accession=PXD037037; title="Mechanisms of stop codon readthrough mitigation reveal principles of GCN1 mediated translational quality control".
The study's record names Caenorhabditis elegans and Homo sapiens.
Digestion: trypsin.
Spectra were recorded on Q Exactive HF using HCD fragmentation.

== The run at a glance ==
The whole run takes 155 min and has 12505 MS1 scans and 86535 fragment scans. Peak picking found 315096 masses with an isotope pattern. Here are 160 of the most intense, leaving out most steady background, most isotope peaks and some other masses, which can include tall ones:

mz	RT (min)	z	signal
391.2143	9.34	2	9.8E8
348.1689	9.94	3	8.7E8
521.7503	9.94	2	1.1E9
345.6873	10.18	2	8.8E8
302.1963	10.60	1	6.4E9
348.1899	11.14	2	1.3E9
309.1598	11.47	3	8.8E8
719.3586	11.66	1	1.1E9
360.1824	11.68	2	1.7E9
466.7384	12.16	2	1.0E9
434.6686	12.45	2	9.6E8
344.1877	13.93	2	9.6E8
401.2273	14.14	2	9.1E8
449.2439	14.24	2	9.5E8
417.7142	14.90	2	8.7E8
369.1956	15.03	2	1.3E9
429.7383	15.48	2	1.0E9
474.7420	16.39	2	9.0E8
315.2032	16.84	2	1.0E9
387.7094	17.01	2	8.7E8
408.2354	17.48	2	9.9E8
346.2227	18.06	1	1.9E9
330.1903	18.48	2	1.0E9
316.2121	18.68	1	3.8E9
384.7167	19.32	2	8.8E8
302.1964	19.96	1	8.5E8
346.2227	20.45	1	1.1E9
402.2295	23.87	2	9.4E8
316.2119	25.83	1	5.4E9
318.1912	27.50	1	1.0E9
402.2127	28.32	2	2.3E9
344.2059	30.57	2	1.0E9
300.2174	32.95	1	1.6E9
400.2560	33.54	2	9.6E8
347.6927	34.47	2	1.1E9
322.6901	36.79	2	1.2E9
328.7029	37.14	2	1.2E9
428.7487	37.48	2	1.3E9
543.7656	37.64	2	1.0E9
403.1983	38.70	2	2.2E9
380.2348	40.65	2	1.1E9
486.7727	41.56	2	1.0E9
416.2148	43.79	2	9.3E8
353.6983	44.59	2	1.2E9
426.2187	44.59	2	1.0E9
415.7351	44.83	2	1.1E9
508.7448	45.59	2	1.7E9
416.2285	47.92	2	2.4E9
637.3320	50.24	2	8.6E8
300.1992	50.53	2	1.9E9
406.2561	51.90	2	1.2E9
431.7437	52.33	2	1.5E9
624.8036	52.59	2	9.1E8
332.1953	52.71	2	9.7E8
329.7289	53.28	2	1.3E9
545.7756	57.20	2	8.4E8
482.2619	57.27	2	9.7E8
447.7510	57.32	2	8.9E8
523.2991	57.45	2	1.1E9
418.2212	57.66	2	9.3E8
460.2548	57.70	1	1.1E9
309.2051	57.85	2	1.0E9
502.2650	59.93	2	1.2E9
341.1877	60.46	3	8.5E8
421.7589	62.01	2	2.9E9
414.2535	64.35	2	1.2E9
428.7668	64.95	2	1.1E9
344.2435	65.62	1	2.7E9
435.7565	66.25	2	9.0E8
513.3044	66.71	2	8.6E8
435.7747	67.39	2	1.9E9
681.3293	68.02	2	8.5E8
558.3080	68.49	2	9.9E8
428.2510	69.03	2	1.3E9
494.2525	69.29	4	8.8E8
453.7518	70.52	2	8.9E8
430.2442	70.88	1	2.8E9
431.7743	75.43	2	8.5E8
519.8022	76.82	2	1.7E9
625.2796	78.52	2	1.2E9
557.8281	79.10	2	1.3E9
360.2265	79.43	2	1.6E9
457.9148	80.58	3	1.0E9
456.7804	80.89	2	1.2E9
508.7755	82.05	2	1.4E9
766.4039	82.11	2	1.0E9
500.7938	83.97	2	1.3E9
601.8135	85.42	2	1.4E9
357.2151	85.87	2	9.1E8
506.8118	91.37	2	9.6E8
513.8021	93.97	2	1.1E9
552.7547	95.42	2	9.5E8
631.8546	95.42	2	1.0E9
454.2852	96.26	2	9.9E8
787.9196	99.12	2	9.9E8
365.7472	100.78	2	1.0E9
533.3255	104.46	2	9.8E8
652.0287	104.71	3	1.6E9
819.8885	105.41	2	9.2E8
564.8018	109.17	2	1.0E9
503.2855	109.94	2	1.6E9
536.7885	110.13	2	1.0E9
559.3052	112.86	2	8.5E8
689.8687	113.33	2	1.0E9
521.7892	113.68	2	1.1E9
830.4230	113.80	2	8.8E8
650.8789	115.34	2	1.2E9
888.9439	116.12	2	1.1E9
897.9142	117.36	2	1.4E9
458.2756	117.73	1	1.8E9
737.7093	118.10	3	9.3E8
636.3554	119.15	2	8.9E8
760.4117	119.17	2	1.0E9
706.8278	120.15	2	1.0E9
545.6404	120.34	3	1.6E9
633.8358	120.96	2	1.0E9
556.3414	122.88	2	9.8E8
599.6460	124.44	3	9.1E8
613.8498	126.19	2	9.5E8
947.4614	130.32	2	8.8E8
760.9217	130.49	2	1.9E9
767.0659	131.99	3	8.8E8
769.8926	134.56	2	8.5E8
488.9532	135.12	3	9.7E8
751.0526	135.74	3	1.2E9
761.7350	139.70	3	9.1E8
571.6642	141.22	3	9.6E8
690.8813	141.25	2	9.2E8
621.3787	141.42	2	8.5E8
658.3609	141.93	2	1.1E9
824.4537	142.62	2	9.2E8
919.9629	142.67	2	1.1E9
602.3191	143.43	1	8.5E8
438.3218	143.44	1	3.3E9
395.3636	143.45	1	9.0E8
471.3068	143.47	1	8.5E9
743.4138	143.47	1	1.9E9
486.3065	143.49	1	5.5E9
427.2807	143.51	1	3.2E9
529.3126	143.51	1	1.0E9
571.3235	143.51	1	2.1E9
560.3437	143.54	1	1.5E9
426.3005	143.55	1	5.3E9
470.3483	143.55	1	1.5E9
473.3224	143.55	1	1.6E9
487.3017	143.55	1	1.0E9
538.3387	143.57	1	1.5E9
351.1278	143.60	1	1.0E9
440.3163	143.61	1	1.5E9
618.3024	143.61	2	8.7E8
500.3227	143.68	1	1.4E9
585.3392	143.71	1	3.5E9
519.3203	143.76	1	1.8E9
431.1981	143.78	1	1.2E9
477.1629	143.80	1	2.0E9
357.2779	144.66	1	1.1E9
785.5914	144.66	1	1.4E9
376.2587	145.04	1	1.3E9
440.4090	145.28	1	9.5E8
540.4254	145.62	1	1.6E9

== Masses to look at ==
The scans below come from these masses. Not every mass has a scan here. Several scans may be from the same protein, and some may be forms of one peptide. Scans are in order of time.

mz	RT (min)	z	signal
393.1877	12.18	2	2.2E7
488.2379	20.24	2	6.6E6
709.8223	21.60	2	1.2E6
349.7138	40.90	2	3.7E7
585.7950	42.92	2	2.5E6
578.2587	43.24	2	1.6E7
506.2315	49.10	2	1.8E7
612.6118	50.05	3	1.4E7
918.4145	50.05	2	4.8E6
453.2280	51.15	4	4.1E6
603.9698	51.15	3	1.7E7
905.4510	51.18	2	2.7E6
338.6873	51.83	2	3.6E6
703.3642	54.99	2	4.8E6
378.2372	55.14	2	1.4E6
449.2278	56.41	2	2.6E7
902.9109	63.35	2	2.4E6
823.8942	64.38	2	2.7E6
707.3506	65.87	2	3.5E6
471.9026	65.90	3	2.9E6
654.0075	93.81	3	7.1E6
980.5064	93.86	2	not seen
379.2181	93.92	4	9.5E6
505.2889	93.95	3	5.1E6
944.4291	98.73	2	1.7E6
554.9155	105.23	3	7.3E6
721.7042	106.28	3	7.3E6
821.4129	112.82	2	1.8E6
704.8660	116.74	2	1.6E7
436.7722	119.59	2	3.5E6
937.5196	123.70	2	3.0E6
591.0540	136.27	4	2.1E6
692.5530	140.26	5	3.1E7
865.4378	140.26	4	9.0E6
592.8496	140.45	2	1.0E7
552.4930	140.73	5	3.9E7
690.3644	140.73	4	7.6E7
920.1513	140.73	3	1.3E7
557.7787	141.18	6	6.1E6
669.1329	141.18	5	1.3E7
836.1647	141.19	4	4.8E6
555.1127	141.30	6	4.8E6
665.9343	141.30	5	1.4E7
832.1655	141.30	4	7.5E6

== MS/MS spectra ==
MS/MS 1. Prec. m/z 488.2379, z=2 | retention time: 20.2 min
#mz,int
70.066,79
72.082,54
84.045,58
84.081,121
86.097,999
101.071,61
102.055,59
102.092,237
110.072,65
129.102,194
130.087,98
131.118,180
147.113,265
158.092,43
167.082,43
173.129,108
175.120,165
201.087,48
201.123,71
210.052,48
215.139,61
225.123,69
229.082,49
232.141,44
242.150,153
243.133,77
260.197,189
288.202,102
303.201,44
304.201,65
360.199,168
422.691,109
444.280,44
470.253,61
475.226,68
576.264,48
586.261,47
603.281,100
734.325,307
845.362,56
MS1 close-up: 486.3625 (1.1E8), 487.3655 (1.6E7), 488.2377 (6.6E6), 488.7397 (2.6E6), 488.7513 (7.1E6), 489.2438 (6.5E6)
Match: IQMQDQGR
Assignment confidence: 0.99
Assignments: [(84.05, "imm Q-NH3"), (86.10, "imm L/I"), (101.07, "imm Q"), (158.09, "y1-NH3"), (175.12, "y1"), (225.12, "b2-NH3"), (232.14, "y2"), (242.15, "b2"), (360.20, "y3"), (422.69, "y7-H2O²⁺"), (475.23, "y4"), (586.26, "y5-NH3"), (603.28, "y5"), (734.33, "y6"), (845.36, "y7-NH3")]

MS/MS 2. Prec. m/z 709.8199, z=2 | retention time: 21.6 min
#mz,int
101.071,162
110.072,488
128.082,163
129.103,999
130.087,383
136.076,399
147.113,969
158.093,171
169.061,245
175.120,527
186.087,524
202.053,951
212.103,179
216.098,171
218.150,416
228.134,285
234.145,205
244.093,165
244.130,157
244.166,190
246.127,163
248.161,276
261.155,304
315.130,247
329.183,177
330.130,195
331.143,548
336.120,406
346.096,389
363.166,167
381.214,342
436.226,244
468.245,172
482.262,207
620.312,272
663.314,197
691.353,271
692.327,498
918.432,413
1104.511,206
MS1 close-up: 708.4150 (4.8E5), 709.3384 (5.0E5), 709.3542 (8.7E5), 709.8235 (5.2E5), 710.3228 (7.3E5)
Match: ANEWGNEEREGK
Assignment confidence: 0.85
Not ruled out: other (confidence 0.15)
Assignments: [(129.10, "y1-H2O"), (130.09, "y1-NH3"), (147.11, "y1"), (158.09, "a2"), (169.06, "b2-NH3"), (186.09, "b2"), (315.13, "b3"), (918.43, "y8"), (1104.51, "y9")]

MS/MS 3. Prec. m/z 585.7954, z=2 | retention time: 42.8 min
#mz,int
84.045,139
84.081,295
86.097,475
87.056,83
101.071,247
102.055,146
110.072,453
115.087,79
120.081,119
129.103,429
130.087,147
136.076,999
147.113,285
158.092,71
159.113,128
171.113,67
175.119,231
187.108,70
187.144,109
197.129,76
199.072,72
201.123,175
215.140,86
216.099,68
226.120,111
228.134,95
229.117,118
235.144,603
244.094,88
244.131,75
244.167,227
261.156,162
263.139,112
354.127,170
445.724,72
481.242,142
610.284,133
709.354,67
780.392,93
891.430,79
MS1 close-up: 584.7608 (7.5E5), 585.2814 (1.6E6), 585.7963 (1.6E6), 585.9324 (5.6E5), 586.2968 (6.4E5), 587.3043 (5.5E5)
Match: YVQAVEGYNK
Assignment confidence: 0.99
Assignments: [(84.05, "imm E-H2O"), (84.08, "imm K-NH3"), (87.06, "imm N"), (101.07, "imm Q"), (102.06, "imm E"), (129.10, "y1-H2O"), (130.09, "y1-NH3"), (136.08, "imm Y"), (147.11, "y1"), (171.11, "int(AV)"), (201.12, "int(VE-CO)"), (228.13, "int(VQ)"), (229.12, "int(VE)"), (235.14, "a2"), (244.13, "y2-NH3"), (261.16, "y2"), (263.14, "b2"), (445.72, "y8-H2O²⁺"), (481.24, "y4"), (610.28, "y5"), (709.35, "y6"), (780.39, "y7"), (891.43, "y8-NH3")]

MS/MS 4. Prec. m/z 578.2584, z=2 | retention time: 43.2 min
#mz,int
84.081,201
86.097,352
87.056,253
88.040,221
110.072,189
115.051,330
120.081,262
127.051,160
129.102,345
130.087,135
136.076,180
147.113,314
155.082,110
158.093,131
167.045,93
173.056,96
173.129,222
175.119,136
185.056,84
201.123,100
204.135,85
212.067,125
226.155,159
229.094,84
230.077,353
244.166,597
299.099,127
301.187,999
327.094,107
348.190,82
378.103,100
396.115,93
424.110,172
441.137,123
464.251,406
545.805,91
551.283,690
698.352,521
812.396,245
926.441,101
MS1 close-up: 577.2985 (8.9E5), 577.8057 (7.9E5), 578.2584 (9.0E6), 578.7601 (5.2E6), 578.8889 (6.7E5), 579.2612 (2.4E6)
Match: GGDNNFSYGPK
Assignment confidence: 0.99
Assignments: [(84.08, "imm K-NH3"), (87.06, "a2"), (88.04, "imm D"), (115.05, "b2"), (120.08, "imm F"), (129.10, "y1-H2O"), (130.09, "y1-NH3"), (136.08, "imm Y"), (147.11, "y1"), (155.08, "int(GP)"), (173.06, "int(GD)"), (212.07, "b3-H2O"), (226.16, "y2-H2O"), (229.09, "int(NN)"), (230.08, "b3"), (244.17, "y2"), (301.19, "y3"), (327.09, "b4-NH3"), (441.14, "b5-NH3"), (464.25, "y4"), (551.28, "y5"), (698.35, "y6"), (812.40, "y7"), (926.44, "y8")]

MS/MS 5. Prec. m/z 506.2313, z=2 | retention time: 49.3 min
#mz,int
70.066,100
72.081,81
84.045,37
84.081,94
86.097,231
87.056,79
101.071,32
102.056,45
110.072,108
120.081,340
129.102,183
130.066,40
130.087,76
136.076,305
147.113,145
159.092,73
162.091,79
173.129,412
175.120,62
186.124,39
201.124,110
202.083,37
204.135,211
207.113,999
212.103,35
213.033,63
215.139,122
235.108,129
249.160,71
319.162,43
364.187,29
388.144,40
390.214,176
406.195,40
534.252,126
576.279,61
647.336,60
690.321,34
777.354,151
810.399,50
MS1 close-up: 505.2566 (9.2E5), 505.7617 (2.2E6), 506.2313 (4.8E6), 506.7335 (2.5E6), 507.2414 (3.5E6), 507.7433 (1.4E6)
Match: SFSNGEWGK
Assignment confidence: 0.99
Assignments: [(84.05, "imm E-H2O"), (84.08, "imm K-NH3"), (87.06, "imm N"), (102.06, "imm E"), (120.08, "imm F"), (129.10, "y1-H2O"), (130.09, "y1-NH3"), (147.11, "y1"), (159.09, "imm W"), (186.12, "y2-H2O"), (202.08, "int(SN)"), (204.14, "y2"), (207.11, "a2"), (235.11, "b2"), (388.14, "int(SNGE)"), (390.21, "y3"), (576.28, "y5"), (690.32, "y6"), (777.35, "y7")]

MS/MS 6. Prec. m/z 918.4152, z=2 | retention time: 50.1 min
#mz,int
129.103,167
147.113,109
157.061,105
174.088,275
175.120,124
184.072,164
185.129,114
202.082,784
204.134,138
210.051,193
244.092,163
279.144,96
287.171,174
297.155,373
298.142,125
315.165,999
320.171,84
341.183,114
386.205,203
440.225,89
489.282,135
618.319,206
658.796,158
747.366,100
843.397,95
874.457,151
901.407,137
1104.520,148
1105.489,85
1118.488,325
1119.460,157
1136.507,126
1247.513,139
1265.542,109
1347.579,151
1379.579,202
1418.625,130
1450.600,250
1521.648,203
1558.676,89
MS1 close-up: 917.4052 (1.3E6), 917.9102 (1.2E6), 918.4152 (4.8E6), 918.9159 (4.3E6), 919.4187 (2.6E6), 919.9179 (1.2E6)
Match: NSLAANEW[Dioxidation]GNEEREGK
Assignment confidence: 0.90
Assignments: [(129.10, "y1-H2O"), (147.11, "y1"), (174.09, "a2"), (184.07, "b2-H2O"), (185.13, "int(LA)"), (202.08, "b2"), (204.13, "y2"), (244.09, "int(NE)"), (287.17, "a3"), (297.16, "b3-H2O"), (298.14, "b3-NH3"), (315.17, "b3"), (386.21, "b4"), (489.28, "y4"), (618.32, "y5"), (747.37, "y6"), (843.40, "y7-H2O"), (901.41, "y8-NH3"), (1118.49, "y9-H2O"), (1119.46, "y9-NH3"), (1136.51, "y9"), (1247.51, "y10-H2O"), (1265.54, "y10"), (1379.58, "y11"), (1450.60, "y12"), (1521.65, "y13")]

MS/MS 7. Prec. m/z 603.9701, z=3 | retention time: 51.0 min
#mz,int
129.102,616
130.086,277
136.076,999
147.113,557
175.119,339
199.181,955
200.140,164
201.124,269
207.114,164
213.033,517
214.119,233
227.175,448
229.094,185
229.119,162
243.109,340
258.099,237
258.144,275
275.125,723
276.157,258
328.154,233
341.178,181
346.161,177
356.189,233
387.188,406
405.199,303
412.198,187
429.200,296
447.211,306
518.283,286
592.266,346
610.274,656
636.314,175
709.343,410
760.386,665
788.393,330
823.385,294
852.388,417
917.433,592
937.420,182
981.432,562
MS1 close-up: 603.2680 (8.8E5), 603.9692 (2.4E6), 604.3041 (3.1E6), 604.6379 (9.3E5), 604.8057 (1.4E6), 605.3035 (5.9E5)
Match: HHATYVNNLNQIEEK
Assignment confidence: 0.99
Assignments: [(129.10, "y1-H2O"), (130.09, "y1-NH3"), (136.08, "imm Y"), (147.11, "y1"), (214.12, "int(VN)"), (229.09, "int(NN)"), (243.11, "int(NQ)"), (258.14, "y2-H2O"), (275.13, "b2"), (276.16, "y2"), (328.15, "b3-H2O"), (346.16, "b3"), (387.19, "y3-H2O"), (405.20, "y3"), (412.20, "b7²⁺"), (429.20, "b4-H2O"), (447.21, "b4"), (518.28, "y4"), (592.27, "b5-H2O"), (610.27, "b5"), (709.34, "b6"), (760.39, "y6"), (823.39, "b7")]

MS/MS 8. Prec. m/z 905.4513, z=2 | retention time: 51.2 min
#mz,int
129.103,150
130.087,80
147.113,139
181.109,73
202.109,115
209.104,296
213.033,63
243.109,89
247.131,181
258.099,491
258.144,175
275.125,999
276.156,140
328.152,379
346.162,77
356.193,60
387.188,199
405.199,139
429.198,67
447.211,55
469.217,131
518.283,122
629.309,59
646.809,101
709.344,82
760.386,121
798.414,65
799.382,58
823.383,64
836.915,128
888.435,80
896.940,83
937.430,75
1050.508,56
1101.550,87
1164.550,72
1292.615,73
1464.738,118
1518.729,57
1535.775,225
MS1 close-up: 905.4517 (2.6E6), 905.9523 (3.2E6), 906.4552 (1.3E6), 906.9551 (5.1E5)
The same neutral mass as scan 7, at another charge and at about the same time. The peaks in common include that scan's b4, b6, b7, y1, y2, y3, y4 and y6.
Match: HHATYVNNLNQIEEK
Assignment confidence: 0.99
Assignments: [(129.10, "y1-H2O"), (130.09, "y1-NH3"), (147.11, "y1"), (181.11, "int(HA-CO)"), (209.10, "int(HA)"), (243.11, "int(NQ)"), (247.13, "a2"), (258.14, "y2-H2O"), (275.13, "b2"), (276.16, "y2"), (328.15, "b3-H2O"), (346.16, "b3"), (356.19, "int(LNQ)"), (387.19, "y3-H2O"), (405.20, "y3"), (429.20, "b4-H2O"), (447.21, "b4"), (469.22, "b8²⁺"), (518.28, "y4"), (629.31, "y5-NH3"), (646.81, "b11²⁺"), (709.34, "b6"), (760.39, "y6"), (823.38, "b7"), (836.92, "y14²⁺"), (896.94, "precursor-NH3²⁺"), (937.43, "b8"), (1050.51, "b9"), (1101.55, "y9"), (1164.55, "b10"), (1292.62, "b11"), (1464.74, "y12"), (1518.73, "y13-NH3"), (1535.78, "y13")]

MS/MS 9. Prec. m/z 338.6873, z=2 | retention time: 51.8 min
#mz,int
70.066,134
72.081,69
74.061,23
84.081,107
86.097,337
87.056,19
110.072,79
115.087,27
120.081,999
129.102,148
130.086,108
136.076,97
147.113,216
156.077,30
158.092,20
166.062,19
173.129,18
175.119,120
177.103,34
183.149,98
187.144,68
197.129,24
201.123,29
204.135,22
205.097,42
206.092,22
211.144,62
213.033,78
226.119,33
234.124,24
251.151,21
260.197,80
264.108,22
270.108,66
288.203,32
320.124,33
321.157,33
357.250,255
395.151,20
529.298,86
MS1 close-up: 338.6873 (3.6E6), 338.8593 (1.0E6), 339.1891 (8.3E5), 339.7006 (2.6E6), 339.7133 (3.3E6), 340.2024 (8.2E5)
Match: not identified

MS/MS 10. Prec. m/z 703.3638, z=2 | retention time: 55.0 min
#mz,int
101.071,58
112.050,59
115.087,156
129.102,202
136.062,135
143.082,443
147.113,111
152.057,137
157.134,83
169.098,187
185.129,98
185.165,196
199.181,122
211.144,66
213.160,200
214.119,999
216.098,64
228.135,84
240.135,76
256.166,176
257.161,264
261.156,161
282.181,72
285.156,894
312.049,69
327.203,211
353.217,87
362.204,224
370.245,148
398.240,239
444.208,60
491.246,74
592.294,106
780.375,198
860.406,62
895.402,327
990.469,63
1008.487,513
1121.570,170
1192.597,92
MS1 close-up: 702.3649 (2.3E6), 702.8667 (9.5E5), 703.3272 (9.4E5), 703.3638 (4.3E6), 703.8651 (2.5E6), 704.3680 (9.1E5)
Match: AAAAIIDSTTETNK
Assignment confidence: 0.99
Assignments: [(115.09, "a2"), (129.10, "y1-H2O"), (143.08, "b2"), (147.11, "y1"), (157.13, "int(AI-CO)"), (185.13, "int(AI)"), (214.12, "b3"), (216.10, "int(TN)"), (256.17, "int(AAI)"), (257.16, "a4"), (261.16, "y2"), (285.16, "b4"), (327.20, "int(AAAI)"), (362.20, "y3"), (370.25, "a5"), (398.24, "b5"), (491.25, "y4"), (592.29, "y5"), (780.38, "y7"), (895.40, "y8"), (990.47, "y9-H2O"), (1008.49, "y9"), (1121.57, "y10"), (1192.60, "y11")]

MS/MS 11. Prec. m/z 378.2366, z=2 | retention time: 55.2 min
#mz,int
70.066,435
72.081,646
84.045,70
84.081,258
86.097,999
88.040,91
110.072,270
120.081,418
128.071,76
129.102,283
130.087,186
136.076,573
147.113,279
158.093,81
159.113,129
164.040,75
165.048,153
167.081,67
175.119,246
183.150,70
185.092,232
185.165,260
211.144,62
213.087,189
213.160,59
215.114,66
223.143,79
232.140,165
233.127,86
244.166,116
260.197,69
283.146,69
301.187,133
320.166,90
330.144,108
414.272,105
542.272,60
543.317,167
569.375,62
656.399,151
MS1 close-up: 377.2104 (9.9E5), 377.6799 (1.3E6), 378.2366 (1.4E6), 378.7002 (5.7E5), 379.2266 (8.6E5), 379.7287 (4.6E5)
Match: VLELGPK
Assignment confidence: 0.99
Assignments: [(70.07, "imm P"), (72.08, "imm V"), (84.05, "imm E-H2O"), (84.08, "imm K-NH3"), (86.10, "imm L/I"), (129.10, "y1-H2O"), (130.09, "y1-NH3"), (147.11, "y1"), (185.17, "a2"), (213.16, "b2"), (244.17, "y2"), (301.19, "y3"), (414.27, "y4"), (543.32, "y5"), (656.40, "y6")]

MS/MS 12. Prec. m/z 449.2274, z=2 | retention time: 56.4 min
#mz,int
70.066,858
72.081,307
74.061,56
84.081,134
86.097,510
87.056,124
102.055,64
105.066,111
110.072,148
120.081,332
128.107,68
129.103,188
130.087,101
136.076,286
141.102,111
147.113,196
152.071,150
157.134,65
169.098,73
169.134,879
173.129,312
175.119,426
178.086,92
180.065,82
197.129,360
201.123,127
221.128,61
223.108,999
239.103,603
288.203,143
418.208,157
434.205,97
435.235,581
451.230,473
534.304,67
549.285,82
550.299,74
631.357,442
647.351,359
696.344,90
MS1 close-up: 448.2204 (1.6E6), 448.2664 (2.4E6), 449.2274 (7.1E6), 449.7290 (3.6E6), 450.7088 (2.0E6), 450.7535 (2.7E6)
Match: SYP[Oxidation]VPYR
Assignment confidence: 0.40
Not ruled out: SYPVP[Oxidation]YR (confidence 0.30); other (confidence 0.30)
The doubt is over which residue is modified.
Assignments under the best match: [(70.07, "imm P"), (72.08, "imm V"), (136.08, "imm Y"), (175.12, "y1"), (223.11, "a2"), (418.21, "y3-NH3"), (435.24, "y3"), (534.30, "y4"), (647.35, "y5")]

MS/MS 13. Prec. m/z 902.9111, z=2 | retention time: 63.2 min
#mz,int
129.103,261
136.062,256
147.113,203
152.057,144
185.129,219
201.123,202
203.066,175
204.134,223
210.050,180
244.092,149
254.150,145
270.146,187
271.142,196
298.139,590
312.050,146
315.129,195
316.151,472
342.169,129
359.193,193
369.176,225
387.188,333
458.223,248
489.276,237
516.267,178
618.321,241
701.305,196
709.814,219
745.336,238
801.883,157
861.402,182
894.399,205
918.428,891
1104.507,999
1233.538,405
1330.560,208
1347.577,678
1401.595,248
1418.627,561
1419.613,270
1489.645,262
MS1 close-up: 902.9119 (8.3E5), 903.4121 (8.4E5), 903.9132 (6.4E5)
Relative to scan 6, the neutral mass is about 31.01 Da lighter. Recurring here: scan 6's y1, y2, y4 and y5.
Match: N[Deamidated]SLAANEWGNEEREGK
Assignment confidence: 0.98
Assignments: [(129.10, "y1-H2O"), (147.11, "y1"), (185.13, "int(LA)"), (201.12, "int(SL)"), (203.07, "b2"), (204.13, "y2"), (244.09, "int(NE)"), (298.14, "b3-H2O"), (315.13, "int(ANE)"), (316.15, "b3"), (359.19, "a4"), (369.18, "b4-H2O"), (387.19, "b4"), (458.22, "b5"), (489.28, "y4"), (618.32, "y5"), (701.31, "b7"), (709.81, "y12²⁺"), (745.34, "y13²⁺"), (801.88, "y14²⁺"), (861.40, "y7"), (894.40, "precursor-NH3²⁺"), (918.43, "y8"), (1104.51, "y9"), (1233.54, "y10"), (1330.56, "y11-NH3"), (1347.58, "y11"), (1401.60, "y12-NH3"), (1418.63, "y12"), (1489.65, "y13")]

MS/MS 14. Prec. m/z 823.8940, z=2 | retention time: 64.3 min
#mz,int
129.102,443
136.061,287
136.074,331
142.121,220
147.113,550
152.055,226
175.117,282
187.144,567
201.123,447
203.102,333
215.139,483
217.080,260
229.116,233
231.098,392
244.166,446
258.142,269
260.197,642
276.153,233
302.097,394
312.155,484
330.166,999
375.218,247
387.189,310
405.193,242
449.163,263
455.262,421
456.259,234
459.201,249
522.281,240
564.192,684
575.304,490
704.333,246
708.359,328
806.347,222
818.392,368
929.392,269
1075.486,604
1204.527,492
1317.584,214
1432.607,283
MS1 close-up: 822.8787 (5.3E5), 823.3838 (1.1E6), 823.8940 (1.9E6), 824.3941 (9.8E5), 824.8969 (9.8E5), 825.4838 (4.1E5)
Match: ITDLEEQNEGLEEK
Assignment confidence: 0.99
Assignments: [(129.10, "y1-H2O"), (147.11, "y1"), (187.14, "a2"), (201.12, "int(DL-CO)"), (215.14, "b2"), (217.08, "int(TD)"), (229.12, "int(DL)"), (258.14, "y2-H2O"), (276.15, "y2"), (312.16, "b3-H2O"), (330.17, "b3"), (387.19, "y3-H2O"), (405.19, "y3"), (575.30, "y5"), (704.33, "y6"), (818.39, "y7"), (1075.49, "y9"), (1204.53, "y10")]

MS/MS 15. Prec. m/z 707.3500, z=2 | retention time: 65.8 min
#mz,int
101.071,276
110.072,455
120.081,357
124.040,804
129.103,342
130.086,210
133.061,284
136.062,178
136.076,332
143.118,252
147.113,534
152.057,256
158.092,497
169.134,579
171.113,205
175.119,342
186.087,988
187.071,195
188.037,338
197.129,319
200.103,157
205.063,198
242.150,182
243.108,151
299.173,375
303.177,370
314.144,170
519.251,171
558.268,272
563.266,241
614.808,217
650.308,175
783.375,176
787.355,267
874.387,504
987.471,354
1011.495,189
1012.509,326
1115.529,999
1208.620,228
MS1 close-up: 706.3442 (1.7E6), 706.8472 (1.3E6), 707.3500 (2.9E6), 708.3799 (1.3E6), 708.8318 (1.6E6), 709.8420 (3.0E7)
Match: NAIGALSHMSEQR
Assignment confidence: 0.99
Assignments: [(101.07, "imm Q"), (110.07, "imm H"), (143.12, "int(IG-CO)"), (158.09, "a2"), (171.11, "int(IG)"), (175.12, "y1"), (186.09, "b2"), (242.15, "int(AIG)"), (299.17, "b3"), (303.18, "y2"), (519.25, "y4"), (558.27, "y10²⁺"), (614.81, "y11²⁺"), (787.36, "y6"), (874.39, "y7"), (987.47, "y8"), (1115.53, "y10")]

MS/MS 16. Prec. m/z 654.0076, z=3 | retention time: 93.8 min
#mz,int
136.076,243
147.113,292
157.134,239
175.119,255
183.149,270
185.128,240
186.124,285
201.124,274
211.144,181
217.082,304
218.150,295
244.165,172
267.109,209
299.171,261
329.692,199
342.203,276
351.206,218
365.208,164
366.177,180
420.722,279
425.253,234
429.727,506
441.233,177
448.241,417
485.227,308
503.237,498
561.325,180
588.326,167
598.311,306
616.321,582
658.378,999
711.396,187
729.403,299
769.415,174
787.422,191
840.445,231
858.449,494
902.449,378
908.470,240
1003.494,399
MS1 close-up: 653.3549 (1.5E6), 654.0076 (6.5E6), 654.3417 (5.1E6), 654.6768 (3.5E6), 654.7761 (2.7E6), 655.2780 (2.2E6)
Match: EHVHLIEVTDEPLTEAK
Assignment confidence: 0.99
Assignments: [(147.11, "y1"), (183.15, "int(PL-CO)"), (201.12, "y2-NH3"), (211.14, "int(PL)"), (217.08, "int(TD)"), (218.15, "y2"), (267.11, "b2"), (329.69, "y6²⁺"), (342.20, "int(IEV)"), (365.21, "b6²⁺"), (366.18, "b3"), (420.72, "b7-H2O²⁺"), (429.73, "b7²⁺"), (441.23, "int(EPLT)"), (448.24, "y4"), (485.23, "b4-H2O"), (503.24, "b4"), (561.33, "y5"), (588.33, "a5"), (598.31, "b5-H2O"), (616.32, "b5"), (658.38, "y6"), (711.40, "b6-H2O"), (729.40, "b6"), (769.42, "y7-H2O"), (787.42, "y7"), (840.45, "b7-H2O"), (858.45, "b7"), (902.45, "y8"), (1003.49, "y9")]

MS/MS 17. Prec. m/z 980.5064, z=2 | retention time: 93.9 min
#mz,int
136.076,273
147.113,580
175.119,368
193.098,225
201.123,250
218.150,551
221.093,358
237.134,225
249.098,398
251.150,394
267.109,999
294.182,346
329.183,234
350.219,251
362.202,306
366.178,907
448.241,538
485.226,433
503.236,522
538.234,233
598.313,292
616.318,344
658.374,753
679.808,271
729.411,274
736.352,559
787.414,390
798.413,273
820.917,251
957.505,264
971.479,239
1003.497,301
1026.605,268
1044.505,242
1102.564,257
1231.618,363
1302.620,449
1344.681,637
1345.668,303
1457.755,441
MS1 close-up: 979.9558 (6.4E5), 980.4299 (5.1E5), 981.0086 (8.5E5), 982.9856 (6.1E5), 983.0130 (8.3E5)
Same neutral mass as scan 16, in a different charge state and at about the same time. The peaks in common include that scan's b5, b6, y1, y2, y4, y6, y7 and y9.
Match: EHVHLIEVTDEPLTEAK
Assignment confidence: 0.99
Assignments: [(147.11, "y1"), (201.12, "y2-NH3"), (218.15, "y2"), (237.13, "int(HV)"), (249.10, "b2-H2O"), (251.15, "int(HL)"), (267.11, "b2"), (329.18, "y3-H2O"), (350.22, "int(VHL)"), (366.18, "b3"), (448.24, "y4"), (485.23, "b4-H2O"), (503.24, "b4"), (598.31, "b5-H2O"), (616.32, "b5"), (658.37, "y6"), (729.41, "b6"), (787.41, "y7"), (798.41, "b14-H2O²⁺"), (957.51, "b8"), (1003.50, "y9"), (1102.56, "y10"), (1231.62, "y11"), (1302.62, "b11"), (1344.68, "y12"), (1457.76, "y13")]

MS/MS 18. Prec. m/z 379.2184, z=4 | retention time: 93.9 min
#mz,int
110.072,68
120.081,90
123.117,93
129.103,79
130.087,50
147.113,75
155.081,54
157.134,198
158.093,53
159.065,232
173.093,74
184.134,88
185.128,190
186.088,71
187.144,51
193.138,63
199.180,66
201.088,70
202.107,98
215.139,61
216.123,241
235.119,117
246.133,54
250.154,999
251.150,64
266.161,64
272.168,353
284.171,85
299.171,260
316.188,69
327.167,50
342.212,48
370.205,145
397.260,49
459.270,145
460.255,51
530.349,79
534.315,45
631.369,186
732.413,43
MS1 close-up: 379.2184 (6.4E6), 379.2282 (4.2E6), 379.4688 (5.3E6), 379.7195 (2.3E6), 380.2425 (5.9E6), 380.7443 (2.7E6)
Match: ALNAVEALTPHLHK
Assignment confidence: 0.99
Assignments: [(110.07, "imm H"), (129.10, "y1-H2O"), (130.09, "y1-NH3"), (147.11, "y1"), (157.13, "a2"), (185.13, "b2"), (266.16, "y2-H2O"), (284.17, "y2"), (299.17, "b3"), (316.19, "y5²⁺"), (342.21, "a4"), (370.21, "b4"), (397.26, "y3"), (534.32, "y4"), (631.37, "y5"), (732.41, "y6")]

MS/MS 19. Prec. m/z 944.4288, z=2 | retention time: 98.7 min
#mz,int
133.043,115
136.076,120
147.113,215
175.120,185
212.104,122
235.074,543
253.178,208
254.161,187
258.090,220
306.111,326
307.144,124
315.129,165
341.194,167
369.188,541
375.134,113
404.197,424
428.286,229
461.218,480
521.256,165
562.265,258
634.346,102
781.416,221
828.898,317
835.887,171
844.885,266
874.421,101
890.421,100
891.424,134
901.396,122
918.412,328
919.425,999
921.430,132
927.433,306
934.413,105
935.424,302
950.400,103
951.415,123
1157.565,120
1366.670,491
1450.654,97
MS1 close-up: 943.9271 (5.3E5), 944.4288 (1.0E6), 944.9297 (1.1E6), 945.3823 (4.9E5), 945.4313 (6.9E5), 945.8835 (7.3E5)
Match: M[Oxidation]SASEPNTC[Carbamidomethyl]IFLSDTAK
Assignment confidence: 0.90
Assignments: [(133.04, "imm C(cam)"), (147.11, "y1"), (235.07, "b2"), (306.11, "b3"), (375.13, "b4-H2O"), (521.26, "y5"), (634.35, "y6"), (781.42, "y7"), (935.42, "precursor-H2O²⁺"), (1366.67, "y12")]

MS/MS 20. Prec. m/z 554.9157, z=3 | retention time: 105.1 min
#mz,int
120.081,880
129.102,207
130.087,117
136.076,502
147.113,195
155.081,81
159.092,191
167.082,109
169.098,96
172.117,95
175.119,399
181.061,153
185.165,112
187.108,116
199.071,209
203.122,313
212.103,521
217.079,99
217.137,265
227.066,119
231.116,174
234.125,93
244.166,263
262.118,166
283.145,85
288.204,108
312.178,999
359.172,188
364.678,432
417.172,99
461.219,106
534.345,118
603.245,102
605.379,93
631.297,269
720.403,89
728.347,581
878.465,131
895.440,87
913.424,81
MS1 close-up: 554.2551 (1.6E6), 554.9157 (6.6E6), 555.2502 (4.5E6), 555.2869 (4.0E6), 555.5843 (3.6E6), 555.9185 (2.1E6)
Match: EDPNFFNAPGFDHR
Assignment confidence: 0.90
Assignments: [(120.08, "imm F"), (155.08, "int(PG)"), (169.10, "int(AP)"), (175.12, "y1"), (212.10, "int(PN)"), (217.08, "a2"), (227.07, "b2-H2O"), (234.13, "int(NF-CO)"), (262.12, "int(NF)"), (312.18, "y2"), (359.17, "int(PNF)"), (364.68, "y6²⁺"), (603.25, "b5"), (631.30, "y5"), (728.35, "y6"), (913.42, "y8")]

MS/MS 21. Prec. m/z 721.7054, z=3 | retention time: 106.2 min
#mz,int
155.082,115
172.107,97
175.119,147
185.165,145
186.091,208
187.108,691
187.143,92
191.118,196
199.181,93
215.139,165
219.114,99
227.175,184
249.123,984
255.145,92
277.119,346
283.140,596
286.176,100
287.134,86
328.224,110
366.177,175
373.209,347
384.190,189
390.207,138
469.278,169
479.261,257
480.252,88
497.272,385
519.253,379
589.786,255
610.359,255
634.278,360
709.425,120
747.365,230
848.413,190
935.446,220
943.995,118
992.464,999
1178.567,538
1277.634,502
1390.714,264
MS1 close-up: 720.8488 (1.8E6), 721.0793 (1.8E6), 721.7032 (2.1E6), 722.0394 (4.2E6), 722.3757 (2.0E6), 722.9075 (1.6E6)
Match: FEPGQTLIVK[Carboxymethyl]GSTIDESQR
Assignment confidence: 0.75
Not ruled out: other (confidence 0.25)
Assignments: [(155.08, "int(PG)"), (175.12, "y1"), (187.14, "int(TL-CO)"), (199.18, "int(LI-CO)"), (215.14, "int(TL)"), (227.18, "int(LI)"), (249.12, "a2"), (277.12, "b2"), (283.14, "int(PGQ)"), (286.18, "int(VK[Carboxymethyl])"), (287.13, "int(GQT)"), (328.22, "int(TLI)"), (384.19, "int(PGQT)"), (390.21, "y3"), (497.27, "int(PGQTL)"), (519.25, "y4"), (589.79, "y10²⁺"), (610.36, "int(PGQTLI)"), (634.28, "y5"), (747.37, "y6"), (848.41, "y7"), (935.45, "y8"), (944.00, "y17²⁺"), (992.46, "y9"), (1178.57, "y10"), (1277.63, "y11"), (1390.71, "y12")]

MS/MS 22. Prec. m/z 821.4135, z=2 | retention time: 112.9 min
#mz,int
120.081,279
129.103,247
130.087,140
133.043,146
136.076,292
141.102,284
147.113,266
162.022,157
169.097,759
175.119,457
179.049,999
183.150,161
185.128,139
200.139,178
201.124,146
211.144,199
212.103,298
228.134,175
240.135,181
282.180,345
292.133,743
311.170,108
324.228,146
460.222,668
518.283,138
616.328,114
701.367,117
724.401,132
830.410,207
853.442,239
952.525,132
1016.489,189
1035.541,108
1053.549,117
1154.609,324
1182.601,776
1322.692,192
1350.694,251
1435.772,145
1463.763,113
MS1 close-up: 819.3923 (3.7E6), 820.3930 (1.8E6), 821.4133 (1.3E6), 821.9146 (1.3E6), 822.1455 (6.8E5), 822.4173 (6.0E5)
Match: RLPEVEEVTEPALC[Carbamidomethyl]
Assignment confidence: 0.99
Assignments: [(133.04, "imm C(cam)"), (141.10, "int(PA-CO)"), (169.10, "int(PA)"), (179.05, "y1"), (183.15, "int(LP-CO)"), (185.13, "int(AL)"), (201.12, "int(VT)"), (211.14, "int(LP)"), (282.18, "int(PAL)"), (292.13, "y2"), (460.22, "y4"), (518.28, "b9-H2O²⁺"), (724.40, "b6"), (853.44, "b7"), (1035.54, "b9-H2O"), (1053.55, "b9"), (1154.61, "a10"), (1182.60, "b10"), (1322.69, "a12"), (1350.69, "b12"), (1435.77, "a13"), (1463.76, "b13")]

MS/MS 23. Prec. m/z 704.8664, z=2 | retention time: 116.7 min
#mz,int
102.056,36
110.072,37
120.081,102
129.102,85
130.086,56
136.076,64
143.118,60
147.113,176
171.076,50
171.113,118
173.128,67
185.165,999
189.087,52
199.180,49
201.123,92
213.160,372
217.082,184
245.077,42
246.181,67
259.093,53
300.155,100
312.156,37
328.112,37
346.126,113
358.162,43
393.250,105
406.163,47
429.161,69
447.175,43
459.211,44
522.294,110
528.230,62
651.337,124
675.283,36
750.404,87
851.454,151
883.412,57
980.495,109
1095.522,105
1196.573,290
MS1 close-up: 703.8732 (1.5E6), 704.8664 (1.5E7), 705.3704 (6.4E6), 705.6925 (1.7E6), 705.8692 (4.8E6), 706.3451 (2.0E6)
Match: LVTDETVEEFVK
Assignment confidence: 0.99
Assignments: [(102.06, "imm E"), (120.08, "imm F"), (129.10, "y1-H2O"), (130.09, "y1-NH3"), (147.11, "y1"), (173.13, "int(VT-CO)"), (185.17, "a2"), (189.09, "int(TD-CO)"), (201.12, "int(VT)"), (213.16, "b2"), (217.08, "int(TD)"), (245.08, "int(DE)"), (246.18, "y2"), (259.09, "int(EE)"), (328.11, "int(TDE-H2O)"), (346.13, "int(TDE)"), (358.16, "int(VEE)"), (393.25, "y3"), (406.16, "int(EEF)"), (447.18, "int(TDET)"), (459.21, "int(ETVE)"), (522.29, "y4"), (651.34, "y5"), (750.40, "y6"), (851.45, "y7"), (980.50, "y8"), (1095.52, "y9"), (1196.57, "y10")]

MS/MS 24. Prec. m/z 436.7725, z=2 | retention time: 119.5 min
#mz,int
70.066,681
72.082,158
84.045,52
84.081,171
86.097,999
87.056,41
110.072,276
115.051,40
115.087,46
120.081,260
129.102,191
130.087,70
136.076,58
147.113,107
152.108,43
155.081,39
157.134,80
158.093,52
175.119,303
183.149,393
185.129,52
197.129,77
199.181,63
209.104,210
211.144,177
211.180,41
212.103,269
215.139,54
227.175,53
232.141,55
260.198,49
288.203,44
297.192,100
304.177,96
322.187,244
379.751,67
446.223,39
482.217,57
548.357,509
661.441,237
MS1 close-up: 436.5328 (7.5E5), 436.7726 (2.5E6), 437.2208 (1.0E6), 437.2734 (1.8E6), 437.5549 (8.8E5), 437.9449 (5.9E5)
Match: GGPLLIFR
Assignment confidence: 0.98
Assignments: [(70.07, "imm P"), (86.10, "imm L/I"), (87.06, "a2"), (115.05, "b2"), (120.08, "imm F"), (155.08, "int(GP)"), (158.09, "y1-NH3"), (175.12, "y1"), (183.15, "int(PL-CO)"), (199.18, "int(LL-CO)"), (211.14, "int(PL)"), (212.10, "b3"), (227.18, "int(LL)"), (304.18, "y2-H2O"), (322.19, "y2"), (379.75, "y6²⁺"), (548.36, "y4"), (661.44, "y5")]

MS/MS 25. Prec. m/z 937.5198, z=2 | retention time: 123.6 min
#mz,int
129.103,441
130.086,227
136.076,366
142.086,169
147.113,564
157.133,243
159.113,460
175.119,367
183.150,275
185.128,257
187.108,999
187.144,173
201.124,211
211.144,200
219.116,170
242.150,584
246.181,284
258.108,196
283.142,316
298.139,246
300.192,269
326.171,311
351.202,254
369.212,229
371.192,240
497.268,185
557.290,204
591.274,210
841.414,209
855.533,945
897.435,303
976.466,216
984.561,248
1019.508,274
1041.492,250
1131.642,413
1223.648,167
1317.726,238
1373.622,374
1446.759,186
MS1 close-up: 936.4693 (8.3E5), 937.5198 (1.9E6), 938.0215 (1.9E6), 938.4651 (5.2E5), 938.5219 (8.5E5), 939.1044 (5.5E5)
Match: SVLQEK[Carboxymethyl]FEPGQTLIVK
Assignment confidence: 0.75
Not ruled out: other (confidence 0.25)
Assignments: [(129.10, "y1-H2O"), (130.09, "y1-NH3"), (147.11, "y1"), (159.11, "a2"), (187.11, "b2"), (242.15, "int(LQ)"), (246.18, "y2"), (258.11, "int(QE)"), (283.14, "int(PGQ)"), (300.19, "b3"), (371.19, "int(LQE)"), (497.27, "int(PGQTL)"), (557.29, "b5"), (591.27, "int(QEK[Carboxymethyl]F)"), (855.53, "y8"), (984.56, "y9"), (1019.51, "b8"), (1131.64, "y10"), (1317.73, "y11"), (1446.76, "y12")]

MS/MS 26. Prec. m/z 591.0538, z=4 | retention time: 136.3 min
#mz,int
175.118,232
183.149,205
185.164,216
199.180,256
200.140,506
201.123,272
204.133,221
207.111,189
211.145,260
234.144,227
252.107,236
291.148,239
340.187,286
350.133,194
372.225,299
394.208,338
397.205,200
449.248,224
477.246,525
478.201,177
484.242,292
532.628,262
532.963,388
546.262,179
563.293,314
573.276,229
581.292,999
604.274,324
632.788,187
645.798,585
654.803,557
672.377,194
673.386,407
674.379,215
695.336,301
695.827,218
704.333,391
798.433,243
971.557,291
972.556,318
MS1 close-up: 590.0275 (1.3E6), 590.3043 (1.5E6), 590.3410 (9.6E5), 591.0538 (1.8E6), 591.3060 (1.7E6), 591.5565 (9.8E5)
Match: YADLLHNAGHDTVLFIPSYSK
Assignment confidence: 0.90
Assignments: [(183.15, "int(IP-CO)"), (201.12, "int(TV)"), (207.11, "a2"), (211.15, "int(IP)"), (234.14, "y2"), (252.11, "int(HN)"), (291.15, "y5²⁺"), (350.13, "b3"), (397.21, "y3"), (484.24, "y4"), (581.29, "y5"), (604.27, "b11²⁺"), (645.80, "b12-H2O²⁺"), (654.80, "b12²⁺"), (704.33, "b13²⁺")]

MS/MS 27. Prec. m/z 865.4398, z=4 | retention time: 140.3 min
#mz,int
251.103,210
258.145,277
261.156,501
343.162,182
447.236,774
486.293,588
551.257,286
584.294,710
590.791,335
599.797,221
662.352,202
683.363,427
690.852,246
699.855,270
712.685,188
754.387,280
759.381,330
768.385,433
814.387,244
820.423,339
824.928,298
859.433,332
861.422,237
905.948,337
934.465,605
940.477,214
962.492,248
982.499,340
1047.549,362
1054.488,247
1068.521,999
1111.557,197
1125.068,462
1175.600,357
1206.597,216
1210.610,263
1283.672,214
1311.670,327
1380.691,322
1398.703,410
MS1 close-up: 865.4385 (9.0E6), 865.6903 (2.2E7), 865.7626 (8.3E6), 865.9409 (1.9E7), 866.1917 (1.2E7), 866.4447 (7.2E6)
Match: DYEHRLPLSSISHLSIDGDLYLNHVHWGGK
Assignment confidence: 0.99
Assignments: [(251.10, "a2"), (261.16, "y3"), (447.24, "y4"), (584.29, "y5"), (590.79, "b10-H2O²⁺"), (599.80, "b10²⁺"), (662.35, "y11²⁺"), (683.36, "y6"), (690.85, "b12-H2O²⁺"), (699.86, "b12²⁺"), (712.69, "b19³⁺"), (754.39, "y20³⁺"), (759.38, "b13-H2O²⁺"), (768.39, "b13²⁺"), (814.39, "b6"), (820.42, "y7"), (824.93, "b14²⁺"), (859.43, "b15-H2O²⁺"), (905.95, "y16²⁺"), (934.47, "y8"), (962.49, "y17²⁺"), (982.50, "b17²⁺"), (1047.55, "y9"), (1068.52, "b19²⁺"), (1111.56, "b9"), (1125.07, "b20²⁺"), (1206.60, "b21²⁺"), (1210.61, "y10"), (1283.67, "a11"), (1311.67, "b11"), (1380.69, "b12-H2O"), (1398.70, "b12")]

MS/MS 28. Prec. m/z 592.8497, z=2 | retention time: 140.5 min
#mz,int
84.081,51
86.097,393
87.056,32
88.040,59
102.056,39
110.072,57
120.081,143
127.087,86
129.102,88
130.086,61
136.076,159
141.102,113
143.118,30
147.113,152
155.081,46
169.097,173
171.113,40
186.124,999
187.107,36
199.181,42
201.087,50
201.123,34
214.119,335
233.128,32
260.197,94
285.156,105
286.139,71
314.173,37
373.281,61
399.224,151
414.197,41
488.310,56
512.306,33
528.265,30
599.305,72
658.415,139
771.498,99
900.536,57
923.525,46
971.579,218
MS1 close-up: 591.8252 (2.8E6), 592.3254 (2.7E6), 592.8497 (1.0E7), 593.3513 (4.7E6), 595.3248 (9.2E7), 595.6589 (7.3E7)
Match: NVAEIGLDILK
Assignment confidence: 0.99
Assignments: [(84.08, "imm K-NH3"), (86.10, "imm L/I"), (87.06, "a1"), (88.04, "imm D"), (102.06, "imm E"), (129.10, "y1-H2O"), (130.09, "y1-NH3"), (143.12, "int(VA-CO)"), (147.11, "y1"), (171.11, "int(VA)"), (186.12, "a2"), (201.09, "int(AE)"), (214.12, "b2"), (260.20, "y2"), (285.16, "b3"), (286.14, "int(GLD)"), (314.17, "int(AEI)"), (373.28, "y3"), (399.22, "int(IGLD)"), (414.20, "b4"), (488.31, "y4"), (658.42, "y6"), (771.50, "y7"), (900.54, "y8"), (971.58, "y9")]

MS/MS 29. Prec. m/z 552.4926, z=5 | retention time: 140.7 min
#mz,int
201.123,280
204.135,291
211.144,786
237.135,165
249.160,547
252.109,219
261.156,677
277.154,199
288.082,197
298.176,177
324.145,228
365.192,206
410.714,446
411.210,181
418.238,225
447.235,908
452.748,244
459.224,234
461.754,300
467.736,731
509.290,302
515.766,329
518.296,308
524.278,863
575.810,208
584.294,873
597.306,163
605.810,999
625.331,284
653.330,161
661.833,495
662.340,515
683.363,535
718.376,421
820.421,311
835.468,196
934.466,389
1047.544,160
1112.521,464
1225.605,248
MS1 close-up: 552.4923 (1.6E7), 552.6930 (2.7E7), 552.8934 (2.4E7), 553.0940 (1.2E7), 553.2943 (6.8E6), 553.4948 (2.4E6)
Against scan 27, this peptide measures about 700.30 Da lighter. Shared peaks include scan 27's y3, y4, y5, y6, y7, y8 and y9. Shifted by that mass, divided by the ion's charge: scan 27's b13²⁺ to 418.24 (b8²⁺ here), b19²⁺ to 718.38 (b14²⁺ here).
Match: LPLSSISHLSIDGDLYLNHVHWGGK
Assignment confidence: 0.99
Assignments: [(201.12, "int(LS)"), (204.14, "y2"), (211.14, "b2"), (237.14, "int(HV)"), (249.16, "int(LY-CO)"), (252.11, "int(NH)"), (261.16, "y3"), (277.15, "int(LY)"), (288.08, "int(DGD)"), (298.18, "int(PLS)"), (324.15, "int(HW)"), (365.19, "int(LNH)"), (410.71, "y7²⁺"), (418.24, "b8²⁺"), (447.24, "y4"), (459.22, "y8-NH3²⁺"), (467.74, "y8²⁺"), (509.29, "b10-H2O²⁺"), (515.77, "y9-NH3²⁺"), (518.30, "b10²⁺"), (524.28, "y9²⁺"), (584.29, "y5"), (605.81, "y10²⁺"), (683.36, "y6"), (718.38, "b14²⁺"), (820.42, "y7"), (835.47, "b8"), (934.47, "y8"), (1047.54, "y9")]

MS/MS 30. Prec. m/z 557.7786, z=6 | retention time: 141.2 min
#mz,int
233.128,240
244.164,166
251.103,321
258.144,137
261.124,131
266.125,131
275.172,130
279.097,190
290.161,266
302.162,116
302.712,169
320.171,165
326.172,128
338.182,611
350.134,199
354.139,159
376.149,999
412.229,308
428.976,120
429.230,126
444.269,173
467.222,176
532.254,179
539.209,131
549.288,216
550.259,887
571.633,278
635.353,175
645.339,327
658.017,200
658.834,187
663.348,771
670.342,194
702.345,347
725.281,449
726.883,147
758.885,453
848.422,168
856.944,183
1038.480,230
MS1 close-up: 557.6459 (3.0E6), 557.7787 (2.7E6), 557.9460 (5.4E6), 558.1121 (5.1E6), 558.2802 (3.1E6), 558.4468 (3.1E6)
Match: HSLPDLPYDYADLEPVISHEIM[Oxidation]QLHHQK
Assignment confidence: 0.90
Assignments: [(233.13, "int(PY-CO)"), (251.10, "int(YD-CO)"), (258.14, "y2-NH3"), (261.12, "int(PY)"), (266.13, "int(HQ)"), (275.17, "y2"), (279.10, "int(YD)"), (320.17, "b3-H2O"), (326.17, "int(LPD)"), (338.18, "b3"), (350.13, "int(DYA)"), (354.14, "int(SHE)"), (376.15, "int(PYD)"), (412.23, "y3"), (467.22, "int(ISHE)"), (532.25, "b5-H2O"), (539.21, "int(PYDY)"), (549.29, "y4"), (550.26, "b5"), (571.63, "y14³⁺"), (635.35, "a6"), (645.34, "b6-H2O"), (658.83, "y10²⁺"), (663.35, "b6"), (670.34, "y11-CH4SO²⁺"), (702.35, "y11²⁺"), (726.88, "y12-CH4SO²⁺"), (758.89, "y12²⁺"), (848.42, "y14-NH3²⁺"), (856.94, "y14²⁺"), (1038.48, "b9")]

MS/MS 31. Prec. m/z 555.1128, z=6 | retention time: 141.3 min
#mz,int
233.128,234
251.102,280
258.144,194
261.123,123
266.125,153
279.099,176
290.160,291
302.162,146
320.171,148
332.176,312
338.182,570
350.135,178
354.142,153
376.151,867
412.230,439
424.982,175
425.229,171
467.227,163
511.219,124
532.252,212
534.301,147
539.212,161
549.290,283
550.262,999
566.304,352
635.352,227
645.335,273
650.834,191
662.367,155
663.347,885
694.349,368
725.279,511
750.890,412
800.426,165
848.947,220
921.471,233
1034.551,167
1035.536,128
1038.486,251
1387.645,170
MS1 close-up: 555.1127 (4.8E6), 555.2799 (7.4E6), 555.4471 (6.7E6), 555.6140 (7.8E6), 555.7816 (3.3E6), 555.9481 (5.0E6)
Relative to scan 30, the neutral mass is about 15.99 Da lighter. The peaks in common include that scan's b3, b5, b6, b9, y3 and y4. Shifted by that mass, divided by the ion's charge: that scan's y10²⁺ to 650.83, y11²⁺ to 694.35, y12²⁺ to 750.89, y14²⁺ to 848.95, y14³⁺ to 566.30.
Match: HSLPDLPYDYADLEPVISHEIMQLHHQK
Assignment confidence: 0.99
Assignments: [(233.13, "int(PY-CO)"), (251.10, "int(YD-CO)"), (258.14, "y2-NH3"), (261.12, "int(PY)"), (266.13, "int(HQ)"), (279.10, "int(YD)"), (320.17, "b3-H2O"), (332.18, "b6²⁺"), (338.18, "b3"), (350.14, "int(DYA)"), (354.14, "int(SHE)"), (376.15, "int(PYD)"), (412.23, "y3"), (467.23, "int(ISHE)"), (532.25, "b5-H2O"), (534.30, "int(PVISH)"), (539.21, "int(PYDY)"), (549.29, "y4"), (550.26, "b5"), (566.30, "y14³⁺"), (635.35, "a6"), (645.34, "b6-H2O"), (650.83, "y10²⁺"), (662.37, "y5"), (663.35, "b6"), (694.35, "y11²⁺"), (725.28, "int(PYDYAD)"), (750.89, "y12²⁺"), (800.43, "y13²⁺"), (848.95, "y14²⁺"), (921.47, "y7"), (1034.55, "y8"), (1038.49, "b9")]

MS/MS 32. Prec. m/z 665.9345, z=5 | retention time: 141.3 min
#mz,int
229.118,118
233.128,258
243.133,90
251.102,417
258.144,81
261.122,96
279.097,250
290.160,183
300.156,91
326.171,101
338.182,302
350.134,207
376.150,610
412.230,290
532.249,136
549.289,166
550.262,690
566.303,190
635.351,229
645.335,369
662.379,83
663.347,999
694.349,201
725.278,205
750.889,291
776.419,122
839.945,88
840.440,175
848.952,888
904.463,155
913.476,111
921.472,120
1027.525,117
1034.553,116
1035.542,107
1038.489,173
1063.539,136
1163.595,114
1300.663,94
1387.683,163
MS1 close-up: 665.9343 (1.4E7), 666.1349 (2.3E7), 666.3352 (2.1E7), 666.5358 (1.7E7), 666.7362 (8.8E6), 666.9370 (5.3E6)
Same neutral mass as scan 31, in a different charge state and at about the same time. Recurring here: that scan's y4, y5, y7, y8, y11²⁺, y12²⁺, y14²⁺ and y14³⁺.
Match: HSLPDLPYDYADLEPVISHEIMQLHHQK
Assignment confidence: 0.99
Assignments: [(229.12, "int(DL)"), (233.13, "int(PY-CO)"), (243.13, "int(LE)"), (251.10, "int(YD-CO)"), (258.14, "y2-NH3"), (261.12, "int(PY)"), (279.10, "int(YD)"), (300.16, "int(ADL)"), (326.17, "int(LPD)"), (338.18, "b3"), (350.13, "int(DYA)"), (376.15, "int(PYD)"), (412.23, "y3"), (532.25, "b5-H2O"), (549.29, "y4"), (550.26, "b5"), (566.30, "y14³⁺"), (635.35, "a6"), (645.34, "b6-H2O"), (662.38, "y5"), (663.35, "b6"), (694.35, "y11²⁺"), (725.28, "int(PYDYAD)"), (750.89, "y12²⁺"), (839.95, "y14-H2O²⁺"), (840.44, "y14-NH3²⁺"), (848.95, "y14²⁺"), (913.48, "y15²⁺"), (921.47, "y7"), (1027.53, "y17²⁺"), (1034.55, "y8"), (1038.49, "b9"), (1163.60, "y9"), (1300.66, "y10"), (1387.68, "y11")]

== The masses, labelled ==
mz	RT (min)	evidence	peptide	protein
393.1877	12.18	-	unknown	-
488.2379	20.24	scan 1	IQMQDQGR	slc-25a18.1
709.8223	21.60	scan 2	ANEWGNEEREGK	lec-1
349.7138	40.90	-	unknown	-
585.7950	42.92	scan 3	YVQAVEGYNK	cyp-29a2
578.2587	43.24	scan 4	GGDNNFSYGPK	slc-25a18.1
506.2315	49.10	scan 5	SFSNGEWGK	lec-1
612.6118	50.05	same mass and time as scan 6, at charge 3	NSLAANEW[Dioxidation]GNEEREGK	lec-1
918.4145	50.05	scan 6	NSLAANEW[Dioxidation]GNEEREGK	lec-1
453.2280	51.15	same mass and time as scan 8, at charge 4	HHATYVNNLNQIEEK	sod-2 (or a close relative)
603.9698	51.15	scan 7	HHATYVNNLNQIEEK	sod-2 (or a close relative)
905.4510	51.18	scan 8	HHATYVNNLNQIEEK	sod-2 (or a close relative)
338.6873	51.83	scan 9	unknown	-
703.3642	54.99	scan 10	AAAAIIDSTTETNK	cyp-29a2
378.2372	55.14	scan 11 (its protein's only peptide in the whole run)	VLELGPK	C43G2.3 (rests on one peptide)
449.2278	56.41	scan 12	SYP[Oxidation]VPYR (only a guess)	lec-1, if the peptide is right
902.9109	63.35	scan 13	N[Deamidated]SLAANEWGNEEREGK	lec-1
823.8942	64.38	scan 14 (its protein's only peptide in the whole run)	ITDLEEQNEGLEEK	TPR_MLP1_2 domain-containing protein (Q95XR6) (rests on one peptide)
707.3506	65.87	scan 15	NAIGALSHMSEQR	hmp-2
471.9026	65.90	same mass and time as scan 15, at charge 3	NAIGALSHMSEQR	hmp-2
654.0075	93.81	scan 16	EHVHLIEVTDEPLTEAK	xpo-1
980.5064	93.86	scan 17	EHVHLIEVTDEPLTEAK	xpo-1
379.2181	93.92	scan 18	ALNAVEALTPHLHK	hmp-2
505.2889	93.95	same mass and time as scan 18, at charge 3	ALNAVEALTPHLHK	hmp-2
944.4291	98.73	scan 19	M[Oxidation]SASEPNTC[Carbamidomethyl]IFLSDTAK	wars-1
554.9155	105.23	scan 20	EDPNFFNAPGFDHR	hmp-2
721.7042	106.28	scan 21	FEPGQTLIVK[Carboxymethyl]GSTIDESQR (uncertain)	lec-1, if the peptide is right
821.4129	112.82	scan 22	RLPEVEEVTEPALC[Carbamidomethyl]	hmp-2
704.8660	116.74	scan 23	LVTDETVEEFVK	wars-1
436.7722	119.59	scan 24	GGPLLIFR	hmp-2
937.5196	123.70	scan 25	SVLQEK[Carboxymethyl]FEPGQTLIVK (uncertain)	lec-1, if the peptide is right
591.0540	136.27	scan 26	YADLLHNAGHDTVLFIPSYSK	ugt-50
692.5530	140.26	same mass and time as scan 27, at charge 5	DYEHRLPLSSISHLSIDGDLYLNHVHWGGK	lec-1
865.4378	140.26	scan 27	DYEHRLPLSSISHLSIDGDLYLNHVHWGGK	lec-1
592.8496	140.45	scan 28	NVAEIGLDILK	xpo-1
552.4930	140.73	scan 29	LPLSSISHLSIDGDLYLNHVHWGGK	lec-1
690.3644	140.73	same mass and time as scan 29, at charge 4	LPLSSISHLSIDGDLYLNHVHWGGK	lec-1
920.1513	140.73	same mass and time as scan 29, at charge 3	LPLSSISHLSIDGDLYLNHVHWGGK	lec-1
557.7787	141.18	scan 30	HSLPDLPYDYADLEPVISHEIM[Oxidation]QLHHQK	sod-2
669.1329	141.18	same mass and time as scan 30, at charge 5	HSLPDLPYDYADLEPVISHEIM[Oxidation]QLHHQK	sod-2
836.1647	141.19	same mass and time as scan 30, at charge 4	HSLPDLPYDYADLEPVISHEIM[Oxidation]QLHHQK	sod-2
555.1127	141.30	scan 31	HSLPDLPYDYADLEPVISHEIMQLHHQK	sod-2
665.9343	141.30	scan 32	HSLPDLPYDYADLEPVISHEIMQLHHQK	sod-2
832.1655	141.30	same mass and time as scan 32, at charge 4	HSLPDLPYDYADLEPVISHEIMQLHHQK	sod-2

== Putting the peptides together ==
- Scans 1 and 4: 2 peptides of Mitochondrial glutamate carrier 1 (slc-25a18.1, Q93540). These scans cover residues 2-12 and 140-147 of its 313 residues.
- Scans 2, 5, 6, 13, 27 and 29: 5 peptides of 32 kDa beta-galactoside-binding lectin (lec-1, P36573). These scans cover residues 73-81, 117-146 and 206-221 of its 279 residues. Scans 12, 21 and 25 may belong here too.
- Scans 3 and 10: 2 peptides of Cytochrome P450 (cyp-29a2, G5EC97). These scans cover residues 95-108 and 209-218 of its 503 residues.
- Scans 7, 8, 30, 31 and 32: 2 peptides of Superoxide dismutase [Mn] 1, mitochondrial (sod-2, P31161). These scans cover residues 26-68 of its 221 residues. 1 of the peptides could also come from a close relative.
- Scans 15, 18, 20, 22 and 24: 5 peptides of Beta-catenin-like protein hmp-2 (hmp-2, O44326). These scans cover residues 108-121, 141-161, 203-216 and 383-396 of its 678 residues.
- Scans 16, 17 and 28: 2 peptides of Importin N-terminal domain-containing protein (xpo-1, Q23089). These scans cover residues 335-351 and 898-908 of its 1080 residues.
- Scans 19 and 23: 2 peptides of Tryptophan--tRNA ligase, cytoplasmic (wars-1, G5EDY2). These scans cover residues 297-313 and 398-409 of its 417 residues.